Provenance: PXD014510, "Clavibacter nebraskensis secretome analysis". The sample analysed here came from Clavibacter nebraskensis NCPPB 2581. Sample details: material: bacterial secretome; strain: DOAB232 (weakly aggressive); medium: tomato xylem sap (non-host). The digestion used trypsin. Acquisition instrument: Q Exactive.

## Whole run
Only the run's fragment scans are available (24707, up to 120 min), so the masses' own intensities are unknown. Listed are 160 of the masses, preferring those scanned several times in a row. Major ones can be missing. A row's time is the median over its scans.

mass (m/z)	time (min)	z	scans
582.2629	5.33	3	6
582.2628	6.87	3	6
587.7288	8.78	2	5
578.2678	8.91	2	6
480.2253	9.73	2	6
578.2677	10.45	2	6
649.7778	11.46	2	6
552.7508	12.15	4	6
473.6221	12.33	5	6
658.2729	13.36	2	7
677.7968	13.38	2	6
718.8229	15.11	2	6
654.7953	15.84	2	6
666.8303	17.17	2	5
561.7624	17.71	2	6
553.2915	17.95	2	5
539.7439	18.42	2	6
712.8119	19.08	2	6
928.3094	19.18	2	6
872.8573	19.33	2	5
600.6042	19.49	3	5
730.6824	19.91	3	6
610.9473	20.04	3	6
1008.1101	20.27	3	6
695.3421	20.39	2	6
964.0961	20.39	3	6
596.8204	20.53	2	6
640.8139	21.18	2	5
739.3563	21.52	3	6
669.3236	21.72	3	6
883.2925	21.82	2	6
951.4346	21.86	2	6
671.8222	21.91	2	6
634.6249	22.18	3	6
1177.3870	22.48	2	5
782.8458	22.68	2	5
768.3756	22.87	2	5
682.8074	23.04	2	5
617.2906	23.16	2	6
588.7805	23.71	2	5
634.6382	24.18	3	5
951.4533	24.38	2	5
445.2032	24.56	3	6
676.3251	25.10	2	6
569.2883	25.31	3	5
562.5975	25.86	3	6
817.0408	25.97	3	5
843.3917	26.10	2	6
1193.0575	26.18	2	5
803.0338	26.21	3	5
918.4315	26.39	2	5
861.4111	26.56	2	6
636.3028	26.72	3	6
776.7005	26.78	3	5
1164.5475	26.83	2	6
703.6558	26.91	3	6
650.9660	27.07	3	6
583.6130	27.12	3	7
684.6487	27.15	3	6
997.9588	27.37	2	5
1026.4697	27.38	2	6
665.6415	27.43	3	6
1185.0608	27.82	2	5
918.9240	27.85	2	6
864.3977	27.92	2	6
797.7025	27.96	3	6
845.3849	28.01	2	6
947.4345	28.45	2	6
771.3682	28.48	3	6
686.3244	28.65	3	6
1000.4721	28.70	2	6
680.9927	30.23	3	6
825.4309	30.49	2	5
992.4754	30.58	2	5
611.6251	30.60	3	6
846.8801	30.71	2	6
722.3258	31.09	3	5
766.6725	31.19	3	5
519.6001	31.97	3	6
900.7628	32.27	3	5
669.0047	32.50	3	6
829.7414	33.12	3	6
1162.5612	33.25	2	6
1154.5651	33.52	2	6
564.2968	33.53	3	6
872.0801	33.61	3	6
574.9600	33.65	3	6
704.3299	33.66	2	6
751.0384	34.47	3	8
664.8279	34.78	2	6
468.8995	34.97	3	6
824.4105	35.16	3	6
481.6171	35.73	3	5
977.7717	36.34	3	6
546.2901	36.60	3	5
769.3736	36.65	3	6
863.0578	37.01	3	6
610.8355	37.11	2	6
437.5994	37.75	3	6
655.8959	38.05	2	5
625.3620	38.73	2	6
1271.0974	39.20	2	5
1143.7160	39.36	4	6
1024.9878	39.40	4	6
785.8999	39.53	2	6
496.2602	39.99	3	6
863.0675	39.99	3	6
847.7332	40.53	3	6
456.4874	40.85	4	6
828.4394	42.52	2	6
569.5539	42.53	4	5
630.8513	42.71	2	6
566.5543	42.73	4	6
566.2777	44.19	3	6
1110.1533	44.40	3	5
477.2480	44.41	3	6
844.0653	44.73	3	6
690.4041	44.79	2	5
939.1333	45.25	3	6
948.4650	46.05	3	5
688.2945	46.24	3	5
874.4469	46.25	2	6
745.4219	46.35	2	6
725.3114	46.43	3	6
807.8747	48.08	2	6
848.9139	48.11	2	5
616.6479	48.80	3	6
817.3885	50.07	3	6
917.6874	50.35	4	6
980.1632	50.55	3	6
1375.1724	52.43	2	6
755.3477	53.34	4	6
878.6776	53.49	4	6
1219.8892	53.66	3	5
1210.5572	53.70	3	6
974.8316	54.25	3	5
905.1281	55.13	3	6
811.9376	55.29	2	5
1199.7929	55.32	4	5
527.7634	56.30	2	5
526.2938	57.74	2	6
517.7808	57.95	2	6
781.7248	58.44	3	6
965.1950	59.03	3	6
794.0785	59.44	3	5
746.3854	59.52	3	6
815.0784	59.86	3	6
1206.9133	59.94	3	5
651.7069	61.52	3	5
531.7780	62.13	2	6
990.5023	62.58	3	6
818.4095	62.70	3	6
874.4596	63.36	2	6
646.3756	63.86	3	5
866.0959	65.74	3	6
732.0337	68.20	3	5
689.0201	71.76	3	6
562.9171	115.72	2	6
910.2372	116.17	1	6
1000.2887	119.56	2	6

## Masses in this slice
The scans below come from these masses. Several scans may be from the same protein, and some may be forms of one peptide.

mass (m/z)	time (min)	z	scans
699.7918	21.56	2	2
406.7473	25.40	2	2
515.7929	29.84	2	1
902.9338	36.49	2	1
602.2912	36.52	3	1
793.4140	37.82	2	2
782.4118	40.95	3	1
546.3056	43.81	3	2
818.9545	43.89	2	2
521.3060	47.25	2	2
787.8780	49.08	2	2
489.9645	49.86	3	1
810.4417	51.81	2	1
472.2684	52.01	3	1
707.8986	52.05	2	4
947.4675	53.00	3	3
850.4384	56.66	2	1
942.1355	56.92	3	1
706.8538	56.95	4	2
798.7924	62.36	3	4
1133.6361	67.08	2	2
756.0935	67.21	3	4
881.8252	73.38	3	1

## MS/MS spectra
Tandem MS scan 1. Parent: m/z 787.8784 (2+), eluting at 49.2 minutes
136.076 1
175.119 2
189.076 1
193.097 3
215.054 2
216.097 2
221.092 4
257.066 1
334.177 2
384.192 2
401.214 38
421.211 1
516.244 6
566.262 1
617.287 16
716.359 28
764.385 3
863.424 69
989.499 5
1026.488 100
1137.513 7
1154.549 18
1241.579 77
Assigned peaks:
ion	m/z
y1	175.119
y3	401.214
y4	516.244
y5	617.287
y6	716.359
y7	863.424
y8	1026.488
y9	1154.549
y10	1241.579
b2	221.092
b3	334.177
b4	421.211
y3-NH3	384.192
y9-NH3	1137.513
a2	193.097
int SQ	216.097
imm(Y)	136.076
Sequence: GYLSQYFVTDPER (0.99)
From: Chaperonin GroEL (groEL, A0AAI8ZJ92)

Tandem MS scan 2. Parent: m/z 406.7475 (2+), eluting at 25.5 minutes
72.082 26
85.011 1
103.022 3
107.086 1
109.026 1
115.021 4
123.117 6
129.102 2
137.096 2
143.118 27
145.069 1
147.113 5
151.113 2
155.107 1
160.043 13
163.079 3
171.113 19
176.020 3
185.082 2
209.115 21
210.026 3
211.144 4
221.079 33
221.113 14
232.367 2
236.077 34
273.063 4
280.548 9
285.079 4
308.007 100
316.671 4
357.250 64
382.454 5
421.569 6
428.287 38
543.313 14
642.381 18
Assigned peaks:
ion	m/z
y1	147.113
y3	357.250
y4	428.287
y5	543.313
y6	642.381
b2	171.113
y1-H2O	129.102
a2	143.118
int PL	211.144
imm(V)	72.082
Sequence: VAVDAPLK (0.85); alternatively something else (0.15)
From: Chaperonin GroEL (groEL, A0AAI8ZJ92)

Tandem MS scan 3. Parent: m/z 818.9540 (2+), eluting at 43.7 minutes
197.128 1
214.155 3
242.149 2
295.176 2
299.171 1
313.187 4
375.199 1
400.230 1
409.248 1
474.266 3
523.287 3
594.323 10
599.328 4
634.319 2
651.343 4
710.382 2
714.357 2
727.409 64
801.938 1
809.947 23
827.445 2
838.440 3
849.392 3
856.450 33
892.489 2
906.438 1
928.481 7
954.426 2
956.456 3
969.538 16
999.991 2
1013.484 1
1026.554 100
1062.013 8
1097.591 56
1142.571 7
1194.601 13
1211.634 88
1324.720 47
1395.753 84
Assigned peaks:
ion	m/z
y3	375.199
y4	474.266
y7	727.409
y8	856.450
y9	969.538
y10	1026.554
y11	1097.591
y12	1211.634
y13	1324.720
y14	1395.753
b2	242.149
b3	313.187
y7-NH3	710.382
y8-H2O	838.440
y12-NH3	1194.601
b3-H2O	295.176
b4-NH3	409.248
b5-NH3	523.287
b6-NH3	594.323
b7-NH3	651.343
b9-H2O	892.489
a2	214.155
parent-H2O^2+	809.947
int ALN	299.171
Sequence: QIALNAGLEPGVVAER (0.99)
From: Chaperonin GroEL (groEL, A0AAI8ZJ92)

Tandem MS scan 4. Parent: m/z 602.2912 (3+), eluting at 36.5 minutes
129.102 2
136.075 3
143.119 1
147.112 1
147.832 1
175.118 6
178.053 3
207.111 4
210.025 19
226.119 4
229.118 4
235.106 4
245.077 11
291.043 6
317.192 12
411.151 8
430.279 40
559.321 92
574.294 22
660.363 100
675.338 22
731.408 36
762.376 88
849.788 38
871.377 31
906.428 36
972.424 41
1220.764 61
Assigned peaks:
ion	m/z
y1	175.118
y3	317.192
y4	430.279
y5	559.321
y6	660.363
y7	731.408
b2	245.077
int VE	229.118
Sequence: DETTIVEGGGDATEIAAR (0.90)
From: Chaperonin GroEL (groEL, A0AAI8ZJ92)

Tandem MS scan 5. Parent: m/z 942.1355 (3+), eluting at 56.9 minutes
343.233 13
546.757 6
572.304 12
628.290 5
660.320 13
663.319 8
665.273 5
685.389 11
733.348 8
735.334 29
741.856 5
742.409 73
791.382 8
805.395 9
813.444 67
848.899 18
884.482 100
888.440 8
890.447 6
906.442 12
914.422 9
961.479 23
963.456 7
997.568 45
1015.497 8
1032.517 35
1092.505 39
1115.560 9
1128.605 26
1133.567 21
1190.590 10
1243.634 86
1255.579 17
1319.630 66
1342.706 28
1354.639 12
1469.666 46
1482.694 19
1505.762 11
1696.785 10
Assigned peaks:
ion	m/z
y3	343.233
y5	572.304
y6	685.389
y7	742.409
y8	813.444
y9	884.482
y10	997.568
y11	1128.605
y12	1243.634
y13	1342.706
y14	1505.762
b7	663.319
b9	890.447
b10	961.479
b11	1032.517
b12	1133.567
b13	1190.590
b14	1319.630
b14^2+	660.320
b15	1482.694
b15^2+	741.856
b16^2+	791.382
b17	1696.785
b17^2+	848.899
b18^2+	914.422
b11-NH3	1015.497
b12-H2O	1115.560
Sequence: NLPSGHGLNAATGEYVDMLAAGINDPVK (0.99)
From: Chaperonin GroEL (groEL, A0AAI8ZJ92)

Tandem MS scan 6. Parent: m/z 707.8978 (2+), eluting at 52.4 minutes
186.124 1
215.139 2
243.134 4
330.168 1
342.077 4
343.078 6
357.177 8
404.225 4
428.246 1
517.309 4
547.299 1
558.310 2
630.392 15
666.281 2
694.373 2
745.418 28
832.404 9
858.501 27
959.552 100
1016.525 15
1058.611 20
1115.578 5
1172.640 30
Assigned peaks:
ion	m/z
y4	404.225
y5	517.309
y6	630.392
y7	745.418
y8	858.501
y9	959.552
y10	1058.611
b2	243.134
b3	357.177
a2	215.139
int TLD	330.168
Sequence: LENVTLDLLGTAR (0.99)
From: Chaperonin GroEL (groEL, A0AAI8ZJ92)

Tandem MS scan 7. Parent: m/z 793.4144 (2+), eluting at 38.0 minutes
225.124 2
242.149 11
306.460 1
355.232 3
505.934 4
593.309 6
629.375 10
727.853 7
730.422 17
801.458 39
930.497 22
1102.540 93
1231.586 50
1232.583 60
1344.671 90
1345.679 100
Assigned peaks:
ion	m/z
y6	629.375
y7	730.422
y8	801.458
y9	930.497
y11	1102.540
y12	1231.586
y13	1344.671
b2	242.149
b3	355.232
y14-H2O^2+	727.853
b2-NH3	225.124
y12 iso1	1232.583
y13 iso1	1345.679
Sequence: LQLEGDEATGANIVR (0.99)
From: Chaperonin GroEL (groEL, A0AAI8ZJ92)

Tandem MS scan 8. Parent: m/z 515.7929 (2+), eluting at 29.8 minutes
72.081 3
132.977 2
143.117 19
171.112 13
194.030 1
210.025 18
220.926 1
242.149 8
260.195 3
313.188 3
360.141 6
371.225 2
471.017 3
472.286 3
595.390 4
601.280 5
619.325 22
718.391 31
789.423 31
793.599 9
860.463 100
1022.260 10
Assigned peaks:
ion	m/z
y2	260.195
y5	619.325
y6	718.391
y7	789.423
y8	860.463
b2	171.112
b3	242.149
b4	313.188
y3-H2O	371.225
a2	143.117
imm(V)	72.081
Sequence: AVAAVTEELK (0.99)
From: Chaperonin GroEL (groEL, A0AAI8ZJ92)

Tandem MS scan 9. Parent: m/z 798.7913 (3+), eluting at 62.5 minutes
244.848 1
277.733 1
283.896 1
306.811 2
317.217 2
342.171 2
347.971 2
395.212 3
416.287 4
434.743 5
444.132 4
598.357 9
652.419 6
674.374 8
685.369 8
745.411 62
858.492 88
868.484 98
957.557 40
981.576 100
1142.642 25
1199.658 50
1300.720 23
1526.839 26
Assigned peaks:
ion	m/z
y3	317.217
y4	416.287
y6	674.374
y7	745.411
y8	858.492
y9	957.557
y11	1142.642
y12	1199.658
y13	1300.720
b8	868.484
b8^2+	434.743
b9	981.576
b11^2+	598.357
Sequence: KAQLQDIAILTGGQVIAEEVGLK (0.99)
From: Chaperonin GroEL (groEL, A0AAI8ZJ92)

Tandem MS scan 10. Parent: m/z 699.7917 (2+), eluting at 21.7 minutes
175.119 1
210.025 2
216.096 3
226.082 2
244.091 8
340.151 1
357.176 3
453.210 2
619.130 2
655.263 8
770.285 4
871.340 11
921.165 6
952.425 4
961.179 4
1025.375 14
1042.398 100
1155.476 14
Assigned peaks:
ion	m/z
y1	175.119
y3	453.210
y5	655.263
y6	770.285
y7	871.340
y9	1042.398
y10	1155.476
b2	244.091
b3	357.176
y9-NH3	1025.375
b2-H2O	226.082
b3-NH3	340.151
a2	216.096
Sequence: NEIGNTDSDYDR (0.99)
From: Chaperonin GroEL (groEL, A0AAI8ZJ92)

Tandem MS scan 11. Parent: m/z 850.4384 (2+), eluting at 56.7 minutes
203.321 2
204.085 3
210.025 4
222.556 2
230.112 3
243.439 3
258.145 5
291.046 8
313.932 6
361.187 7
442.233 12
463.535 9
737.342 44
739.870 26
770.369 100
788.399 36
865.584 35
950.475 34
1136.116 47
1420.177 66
Assigned peaks: nothing assigned
Sequence: none found

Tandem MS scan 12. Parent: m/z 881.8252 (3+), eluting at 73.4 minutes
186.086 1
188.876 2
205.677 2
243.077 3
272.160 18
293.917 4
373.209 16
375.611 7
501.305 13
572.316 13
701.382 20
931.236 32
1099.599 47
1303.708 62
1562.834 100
Assigned peaks:
ion	m/z
y3	373.209
y4	501.305
y6	701.382
y10	1099.599
b3	272.160
Sequence: SALLNAASIAGLFLTTEAVVAEKPEK (0.60); alternatively something else (0.40)
From: Chaperonin GroEL (groEL, A0AAI8ZJ92), if the peptide is right

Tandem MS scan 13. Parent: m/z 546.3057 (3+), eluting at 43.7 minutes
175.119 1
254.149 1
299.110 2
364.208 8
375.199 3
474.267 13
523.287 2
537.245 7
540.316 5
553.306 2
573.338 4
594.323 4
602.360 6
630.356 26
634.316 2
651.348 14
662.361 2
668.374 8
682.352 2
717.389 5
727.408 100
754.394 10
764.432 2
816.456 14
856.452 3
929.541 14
Same neutral mass as scan 3, in a different charge state and at about the same time. The peaks in common include that scan's y3, y4, y7 and y8.
Assigned peaks:
ion	m/z
y1	175.119
y3	375.199
y4	474.267
y5	573.338
y6	630.356
y7	727.408
y7^2+	364.208
y8	856.452
b5	540.316
b7	668.374
b5-NH3	523.287
b6-NH3	594.323
b7-NH3	651.348
b8-NH3	764.432
int PGV	254.149
Sequence: QIALNAGLEPGVVAER (0.99)
From: Chaperonin GroEL (groEL, A0AAI8ZJ92)
Probably co-isolated: IDHGGGISSAYGHIVDGGTLVR/4 at m/z 546.03, with b6 537.245, y6 602.360, y7 717.389, y8 816.456, y9 929.541

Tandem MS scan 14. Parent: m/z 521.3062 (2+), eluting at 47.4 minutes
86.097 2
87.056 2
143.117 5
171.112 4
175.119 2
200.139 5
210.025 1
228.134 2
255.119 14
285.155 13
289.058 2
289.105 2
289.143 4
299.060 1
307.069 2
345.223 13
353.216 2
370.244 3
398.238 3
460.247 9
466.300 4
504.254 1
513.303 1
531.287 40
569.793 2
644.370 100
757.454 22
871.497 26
Assigned peaks:
ion	m/z
y1	175.119
y3	345.223
y4	460.247
y5	531.287
y6	644.370
y7	757.454
y8	871.497
b2	171.112
b3	285.155
b4	398.238
a2	143.117
a4	370.244
int LN-CO	200.139
int LN	228.134
imm(L/I)	86.097
imm(N)	87.056
Sequence: GLNILADAVR (0.99)
From: Chaperonin GroEL (groEL, A0AAI8ZJ92)

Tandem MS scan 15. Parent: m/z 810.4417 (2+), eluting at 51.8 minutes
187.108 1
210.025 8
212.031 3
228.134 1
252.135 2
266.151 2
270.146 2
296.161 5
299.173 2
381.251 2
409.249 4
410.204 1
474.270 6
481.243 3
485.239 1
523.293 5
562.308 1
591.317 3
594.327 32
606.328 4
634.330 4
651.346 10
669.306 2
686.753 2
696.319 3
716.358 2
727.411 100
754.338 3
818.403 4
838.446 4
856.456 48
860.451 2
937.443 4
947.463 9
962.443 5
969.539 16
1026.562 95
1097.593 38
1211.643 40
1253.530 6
Compared with scan 3, the neutral mass is about 17.02 Da lighter. Recurring here: scan 3's y4, y7, y8, y9, y10, y11 and y12. Moved by the same mass: scan 3's b3 to 296.161.
Assigned peaks:
ion	m/z
y4	474.270
y7	727.411
y8	856.456
y9	969.539
y10	1026.562
y11	1097.593
y12	1211.643
y12^2+	606.328
b3	296.161
b4	409.249
b5	523.293
b6	594.327
b7	651.346
y8-H2O	838.446
b7-NH3	634.330
a4	381.251
int LN	228.134
int ALN	299.173
Sequence: [-17.0265]-QIALNAGLEPGVVAER (0.99)
From: Chaperonin GroEL (groEL, A0AAI8ZJ92)

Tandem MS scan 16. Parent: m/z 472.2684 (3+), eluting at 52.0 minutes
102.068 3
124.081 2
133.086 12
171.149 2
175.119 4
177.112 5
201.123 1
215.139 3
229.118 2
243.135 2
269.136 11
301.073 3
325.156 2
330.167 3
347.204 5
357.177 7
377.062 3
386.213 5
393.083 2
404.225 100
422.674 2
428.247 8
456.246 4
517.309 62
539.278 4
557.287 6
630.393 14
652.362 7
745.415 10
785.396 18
The same neutral mass as scan 6, at another charge and at about the same time. Recurring here: scan 6's b2, b3, y4, y5, y6 and y7.
Assigned peaks:
ion	m/z
y1	175.119
y3	347.204
y4	404.225
y5	517.309
y6	630.393
y7	745.415
b2	243.135
b3	357.177
b4	456.246
b5	557.287
b7	785.396
y4-H2O	386.213
b5-H2O	539.278
b6-H2O	652.362
a2	215.139
a4	428.247
int VT	201.123
int LD	229.118
int TLD	330.167
Sequence: LENVTLDLLGTAR (0.99)
From: Chaperonin GroEL (groEL, A0AAI8ZJ92)

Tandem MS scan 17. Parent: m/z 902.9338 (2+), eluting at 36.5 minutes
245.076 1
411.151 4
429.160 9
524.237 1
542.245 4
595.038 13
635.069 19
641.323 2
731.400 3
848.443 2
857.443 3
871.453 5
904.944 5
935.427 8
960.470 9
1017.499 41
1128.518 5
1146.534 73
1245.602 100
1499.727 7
Assigned peaks:
ion	m/z
y7	731.400
y10	960.470
y11	1017.499
y12	1146.534
y13	1245.602
b2	245.076
y12-H2O	1128.518
b4-H2O	429.160
b5-H2O	542.245
Sequence: DETTIVEGGGDATEIAAR (0.90)
From: Chaperonin GroEL (groEL, A0AAI8ZJ92)

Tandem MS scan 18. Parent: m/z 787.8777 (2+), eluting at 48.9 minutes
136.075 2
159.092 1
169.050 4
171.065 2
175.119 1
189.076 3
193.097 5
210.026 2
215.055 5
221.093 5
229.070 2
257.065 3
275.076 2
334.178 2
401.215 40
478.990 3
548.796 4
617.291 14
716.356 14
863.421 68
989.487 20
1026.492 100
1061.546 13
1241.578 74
Same precursor as scan 1 and at about the same time. The peaks in common include scan 1's b3, y1, y3, y5, y6, y7, y8 and y10.
Assigned peaks:
ion	m/z
y1	175.119
y3	401.215
y5	617.291
y6	716.356
y7	863.421
y8	1026.492
y10	1241.578
b2	221.093
b3	334.178
a2	193.097
imm(Y)	136.075
Sequence: GYLSQYFVTDPER (0.99)
From: Chaperonin GroEL (groEL, A0AAI8ZJ92)

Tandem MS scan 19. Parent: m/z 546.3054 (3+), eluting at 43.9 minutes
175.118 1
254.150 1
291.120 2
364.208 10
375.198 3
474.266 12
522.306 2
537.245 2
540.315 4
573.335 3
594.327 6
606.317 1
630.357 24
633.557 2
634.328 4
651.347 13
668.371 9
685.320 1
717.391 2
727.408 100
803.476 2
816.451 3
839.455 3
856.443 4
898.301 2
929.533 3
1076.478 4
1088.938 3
The same precursor as scan 13 and at about the same time. Recurring here: that scan's y1, y3, y4, y5, y6, y7, y7^2+ and y8.
Assigned peaks:
ion	m/z
y1	175.118
y3	375.198
y4	474.266
y5	573.335
y6	630.357
y7	727.408
y7^2+	364.208
y8	856.443
y12^2+	606.317
b5	540.315
b7	668.371
b5-H2O	522.306
b6-NH3	594.327
b7-NH3	651.347
int PGV	254.150
Sequence: QIALNAGLEPGVVAER (0.99)
From: Chaperonin GroEL (groEL, A0AAI8ZJ92)

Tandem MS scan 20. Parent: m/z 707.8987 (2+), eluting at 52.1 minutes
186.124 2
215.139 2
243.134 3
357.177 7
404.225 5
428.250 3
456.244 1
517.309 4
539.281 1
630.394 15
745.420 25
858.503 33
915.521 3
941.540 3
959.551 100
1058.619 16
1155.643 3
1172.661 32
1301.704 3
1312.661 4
Same neutral mass as scan 16, in a different charge state and at about the same time. Shared peaks include that scan's b2, b3, b4, y4, y5, y6 and y7.
Assigned peaks:
ion	m/z
y4	404.225
y5	517.309
y6	630.394
y7	745.420
y8	858.503
y9	959.551
y10	1058.619
y11	1172.661
y12	1301.704
b2	243.134
b3	357.177
b4	456.244
y9-H2O	941.540
y11-NH3	1155.643
b5-H2O	539.281
a2	215.139
a4	428.250
Sequence: LENVTLDLLGTAR (0.99)
From: Chaperonin GroEL (groEL, A0AAI8ZJ92)

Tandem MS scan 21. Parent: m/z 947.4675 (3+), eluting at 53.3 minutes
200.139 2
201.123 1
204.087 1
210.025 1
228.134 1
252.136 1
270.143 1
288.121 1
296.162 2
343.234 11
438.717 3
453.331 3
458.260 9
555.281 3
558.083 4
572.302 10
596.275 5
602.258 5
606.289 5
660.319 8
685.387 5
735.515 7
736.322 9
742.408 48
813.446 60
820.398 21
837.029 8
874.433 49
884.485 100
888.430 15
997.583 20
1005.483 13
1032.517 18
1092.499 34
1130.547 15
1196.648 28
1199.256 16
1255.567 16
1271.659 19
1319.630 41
Against scan 5, this peptide measures about 16.00 Da heavier. Shared peaks include that scan's b14, b14^2+, y3, y5, y6, y7, y8 and y9.
Assigned peaks:
ion	m/z
y3	343.234
y4	458.260
y5	572.302
y6	685.387
y7	742.408
y8	813.446
y9	884.485
b2	228.134
b11	1032.517
b14	1319.630
b14^2+	660.319
y5-NH3	555.281
b20-H2O^2+	1005.483
a2	200.139
int TGE	288.121
Sequence: NLPSGHGLNAATGEYVDM[+15.9949]LAAGINDPVK (0.90)
From: Chaperonin GroEL (groEL, A0AAI8ZJ92)

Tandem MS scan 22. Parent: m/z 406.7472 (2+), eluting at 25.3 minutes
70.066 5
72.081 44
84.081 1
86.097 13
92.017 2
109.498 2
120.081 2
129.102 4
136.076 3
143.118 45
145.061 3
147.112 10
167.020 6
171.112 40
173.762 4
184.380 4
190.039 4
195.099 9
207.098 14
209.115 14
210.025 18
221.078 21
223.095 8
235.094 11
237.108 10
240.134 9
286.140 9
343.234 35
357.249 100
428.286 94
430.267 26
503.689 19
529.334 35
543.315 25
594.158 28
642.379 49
The same precursor as scan 2 and at about the same time. The peaks in common include scan 2's b2, y1, y3, y4, y5 and y6.
Assigned peaks:
ion	m/z
y1	147.112
y3	357.249
y4	428.286
y5	543.315
y6	642.379
b2	171.112
y1-H2O	129.102
a2	143.118
int AVD	286.140
imm(P)	70.066
imm(V)	72.081
imm(K-NH3)	84.081
imm(L/I)	86.097
Sequence: VAVDAPLK (0.85); alternatively something else (0.15)
From: Chaperonin GroEL (groEL, A0AAI8ZJ92)

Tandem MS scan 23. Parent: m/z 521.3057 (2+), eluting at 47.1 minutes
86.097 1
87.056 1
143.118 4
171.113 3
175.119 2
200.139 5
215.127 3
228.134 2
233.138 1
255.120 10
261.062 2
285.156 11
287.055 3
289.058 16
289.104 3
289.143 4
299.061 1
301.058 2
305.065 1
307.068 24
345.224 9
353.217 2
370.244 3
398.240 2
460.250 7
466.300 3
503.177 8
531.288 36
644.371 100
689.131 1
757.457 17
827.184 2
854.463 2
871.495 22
The same precursor as scan 14 and at about the same time. Recurring here: that scan's b4, y1, y3, y4, y5, y6, y7 and y8.
Assigned peaks:
ion	m/z
y1	175.119
y3	345.224
y4	460.250
y5	531.288
y6	644.371
y7	757.457
y8	871.495
b2	171.113
b3	285.156
b4	398.240
a2	143.118
a4	370.244
int LN-CO	200.139
int LN	228.134
imm(L/I)	86.097
imm(N)	87.056
Sequence: GLNILADAVR (0.99)
From: Chaperonin GroEL (groEL, A0AAI8ZJ92)

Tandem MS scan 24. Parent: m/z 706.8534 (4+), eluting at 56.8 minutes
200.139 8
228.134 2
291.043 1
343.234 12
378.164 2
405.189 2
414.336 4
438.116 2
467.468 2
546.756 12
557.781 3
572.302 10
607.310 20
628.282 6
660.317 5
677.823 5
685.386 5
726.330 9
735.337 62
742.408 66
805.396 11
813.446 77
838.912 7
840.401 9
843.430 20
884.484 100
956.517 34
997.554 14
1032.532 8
The same neutral mass as scan 5, in a different charge state and at about the same time. The peaks in common include scan 5's b11, b14^2+, y3, y5, y6, y7, y8 and y9.
Assigned peaks:
ion	m/z
y3	343.234
y5	572.302
y6	685.386
y7	742.408
y8	813.446
y9	884.484
b2	228.134
b11	1032.532
b14^2+	660.317
a2	200.139
int YVD	378.164
Sequence: NLPSGHGLNAATGEYVDMLAAGINDPVK (0.90)
From: Chaperonin GroEL (groEL, A0AAI8ZJ92)

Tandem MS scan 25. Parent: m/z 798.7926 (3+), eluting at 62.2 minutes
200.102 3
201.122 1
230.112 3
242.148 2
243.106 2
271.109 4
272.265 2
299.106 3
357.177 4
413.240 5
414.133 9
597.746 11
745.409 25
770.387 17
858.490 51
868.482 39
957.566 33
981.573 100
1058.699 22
Same precursor as scan 9 and at about the same time. Recurring here: scan 9's b8, b9, y7, y8 and y9.
Assigned peaks:
ion	m/z
y7	745.409
y8	858.490
y9	957.566
b8	868.482
b9	981.573
int AQ	200.102
int QL	242.148
int LQD	357.177
int DIAI	413.240
Sequence: KAQLQDIAILTGGQVIAEEVGLK (0.60); alternatively something else (0.40)
From: Chaperonin GroEL (groEL, A0AAI8ZJ92), if the peptide is right

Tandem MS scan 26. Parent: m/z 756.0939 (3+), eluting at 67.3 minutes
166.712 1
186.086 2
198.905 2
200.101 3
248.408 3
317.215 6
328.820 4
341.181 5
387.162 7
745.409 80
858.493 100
Relative to scan 9, this peptide measures about 128.09 Da lighter. The peaks in common include scan 9's y3, y7 and y8.
Assigned peaks:
ion	m/z
y3	317.215
y7	745.409
y8	858.493
b2	200.101
int GQ	186.086
Sequence: AQLQDIAILTGGQVIAEEVGLK (0.60); alternatively something else (0.40)
From: Chaperonin GroEL (groEL, A0AAI8ZJ92), if the peptide is right

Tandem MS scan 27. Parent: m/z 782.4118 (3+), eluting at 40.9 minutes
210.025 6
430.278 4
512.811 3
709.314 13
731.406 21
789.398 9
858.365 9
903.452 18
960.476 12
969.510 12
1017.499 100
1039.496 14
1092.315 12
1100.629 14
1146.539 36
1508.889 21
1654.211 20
Against scan 17, this peptide measures about 540.36 Da heavier. Recurring here: that scan's y7, y10, y11 and y12.
Assigned peaks:
ion	m/z
y4	430.278
y7	731.406
y9	903.452
y10	960.476
y11	1017.499
y12	1146.539
b10	1100.629
Sequence: VVITKDETTIVEGGGDATEIAAR (0.90)
From: Chaperonin GroEL (groEL, A0AAI8ZJ92)

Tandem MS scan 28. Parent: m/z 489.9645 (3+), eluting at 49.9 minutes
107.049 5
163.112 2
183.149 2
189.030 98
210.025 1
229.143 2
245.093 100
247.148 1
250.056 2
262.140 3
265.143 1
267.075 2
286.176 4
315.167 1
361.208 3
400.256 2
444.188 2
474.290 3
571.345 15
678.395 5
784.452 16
Assigned peaks:
ion	m/z
y2	262.140
y3	361.208
y4	474.290
y5	571.345
y5^2+	286.176
b3	315.167
b7	784.452
Sequence: ISNIKDLLPIVDK (0.99)
From: Chaperonin GroEL (groEL, A0AAI8ZJ92)

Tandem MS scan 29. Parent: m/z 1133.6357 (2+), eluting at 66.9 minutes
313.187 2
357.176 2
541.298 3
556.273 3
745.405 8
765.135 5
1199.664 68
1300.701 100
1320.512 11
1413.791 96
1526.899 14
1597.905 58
Relative to scan 9, the neutral mass is about 128.10 Da lighter. Shared peaks include scan 9's y7, y12 and y13.
Assigned peaks:
ion	m/z
y7	745.405
y12	1199.664
y13	1300.701
y14	1413.791
y15	1526.899
y16	1597.905
b3	313.187
b5	556.273
int LQD	357.176
Sequence: AQLQDIAILTGGQVIAEEVGLK (0.90)
From: Chaperonin GroEL (groEL, A0AAI8ZJ92)

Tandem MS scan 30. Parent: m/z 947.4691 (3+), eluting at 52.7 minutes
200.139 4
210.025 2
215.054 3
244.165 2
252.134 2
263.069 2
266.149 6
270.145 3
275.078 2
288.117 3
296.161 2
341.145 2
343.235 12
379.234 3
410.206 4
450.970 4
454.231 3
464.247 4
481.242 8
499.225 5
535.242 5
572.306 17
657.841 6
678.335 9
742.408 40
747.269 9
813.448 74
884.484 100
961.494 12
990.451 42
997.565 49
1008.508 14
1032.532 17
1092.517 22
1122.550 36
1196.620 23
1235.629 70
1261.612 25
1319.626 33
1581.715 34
Same precursor as scan 21. Shared peaks include scan 21's b11, b14, y3, y5, y7, y8 and y9.
Assigned peaks:
ion	m/z
y3	343.235
y5	572.306
y7	742.408
y8	813.448
y9	884.484
y10	997.565
b10	961.494
b10^2+	481.242
b11	1032.532
b14	1319.626
a2	200.139
int DM[+15.9949]	263.069
int TGE	288.117
Sequence: NLPSGHGLNAATGEYVDM[+15.9949]LAAGINDPVK (0.90)
From: Chaperonin GroEL (groEL, A0AAI8ZJ92)

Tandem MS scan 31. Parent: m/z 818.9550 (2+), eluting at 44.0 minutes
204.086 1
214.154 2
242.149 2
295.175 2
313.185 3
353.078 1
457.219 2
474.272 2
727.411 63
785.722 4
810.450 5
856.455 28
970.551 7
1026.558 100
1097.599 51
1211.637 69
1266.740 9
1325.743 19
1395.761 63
Same neutral mass as scan 13, in a different charge state and at about the same time. Shared peaks include scan 13's y4, y7 and y8.
Assigned peaks:
ion	m/z
y4	474.272
y7	727.411
y8	856.455
y10	1026.558
y11	1097.599
y12	1211.637
y14	1395.761
b2	242.149
b3	313.185
b3-H2O	295.175
a2	214.154
parent-NH3^2+	810.450
Sequence: QIALNAGLEPGVVAER (0.99)
From: Chaperonin GroEL (groEL, A0AAI8ZJ92)

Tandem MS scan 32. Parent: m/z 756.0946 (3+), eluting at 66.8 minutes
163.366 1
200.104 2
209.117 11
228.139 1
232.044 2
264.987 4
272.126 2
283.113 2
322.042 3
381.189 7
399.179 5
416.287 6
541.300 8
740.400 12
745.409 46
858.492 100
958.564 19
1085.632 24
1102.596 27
Against scan 9, the neutral mass is about 128.09 Da lighter. Shared peaks include that scan's y4, y7 and y8. Moved by the same mass: scan 9's b8 to 740.400 (b7 here).
Assigned peaks:
ion	m/z
y4	416.287
y7	745.409
y8	858.492
y10	1085.632
b2	200.104
b7	740.400
Sequence: AQLQDIAILTGGQVIAEEVGLK (0.90)
From: Chaperonin GroEL (groEL, A0AAI8ZJ92)

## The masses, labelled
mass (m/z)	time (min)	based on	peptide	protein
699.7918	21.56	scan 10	NEIGNTDSDYDR	groEL
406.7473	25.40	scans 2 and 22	VAVDAPLK	groEL
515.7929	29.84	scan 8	AVAAVTEELK	groEL
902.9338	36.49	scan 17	DETTIVEGGGDATEIAAR	groEL
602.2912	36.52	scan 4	DETTIVEGGGDATEIAAR	groEL
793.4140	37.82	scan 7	LQLEGDEATGANIVR	groEL
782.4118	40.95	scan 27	VVITKDETTIVEGGGDATEIAAR	groEL
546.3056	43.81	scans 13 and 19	QIALNAGLEPGVVAER	groEL
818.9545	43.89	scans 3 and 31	QIALNAGLEPGVVAER	groEL
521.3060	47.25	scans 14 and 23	GLNILADAVR	groEL
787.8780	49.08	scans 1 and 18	GYLSQYFVTDPER	groEL
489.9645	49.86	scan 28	ISNIKDLLPIVDK	groEL
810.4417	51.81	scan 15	[-17.0265]-QIALNAGLEPGVVAER	groEL
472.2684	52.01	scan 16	LENVTLDLLGTAR	groEL
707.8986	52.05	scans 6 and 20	LENVTLDLLGTAR	groEL
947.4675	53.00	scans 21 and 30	NLPSGHGLNAATGEYVDM[+15.9949]LAAGINDPVK	groEL
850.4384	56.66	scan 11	unassigned	-
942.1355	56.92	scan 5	NLPSGHGLNAATGEYVDMLAAGINDPVK	groEL
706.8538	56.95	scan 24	NLPSGHGLNAATGEYVDMLAAGINDPVK	groEL
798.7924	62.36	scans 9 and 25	KAQLQDIAILTGGQVIAEEVGLK	groEL
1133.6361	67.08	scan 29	AQLQDIAILTGGQVIAEEVGLK	groEL
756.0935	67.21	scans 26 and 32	AQLQDIAILTGGQVIAEEVGLK	groEL
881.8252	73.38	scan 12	SALLNAASIAGLFLTTEAVVAEKPEK (uncertain)	groEL, if the peptide is right

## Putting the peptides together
- Scans 1, 2, 3, 4, 5, 6, 7, 8, 9, 10, 13, 14, 15, 16, 17, 18, 19, 20, 21, 22, 23, 24, 27, 28, 29, 30, 31 and 32: 14 peptides of Chaperonin GroEL (groEL, A0AAI8ZJ92). These scans cover residues 18-27, 122-131, 196-208, 225-237, 284-319, 321-343, 349-360, 428-466 and 469-496 of its 539 residues. Scans 12, 25 and 26 may belong here too.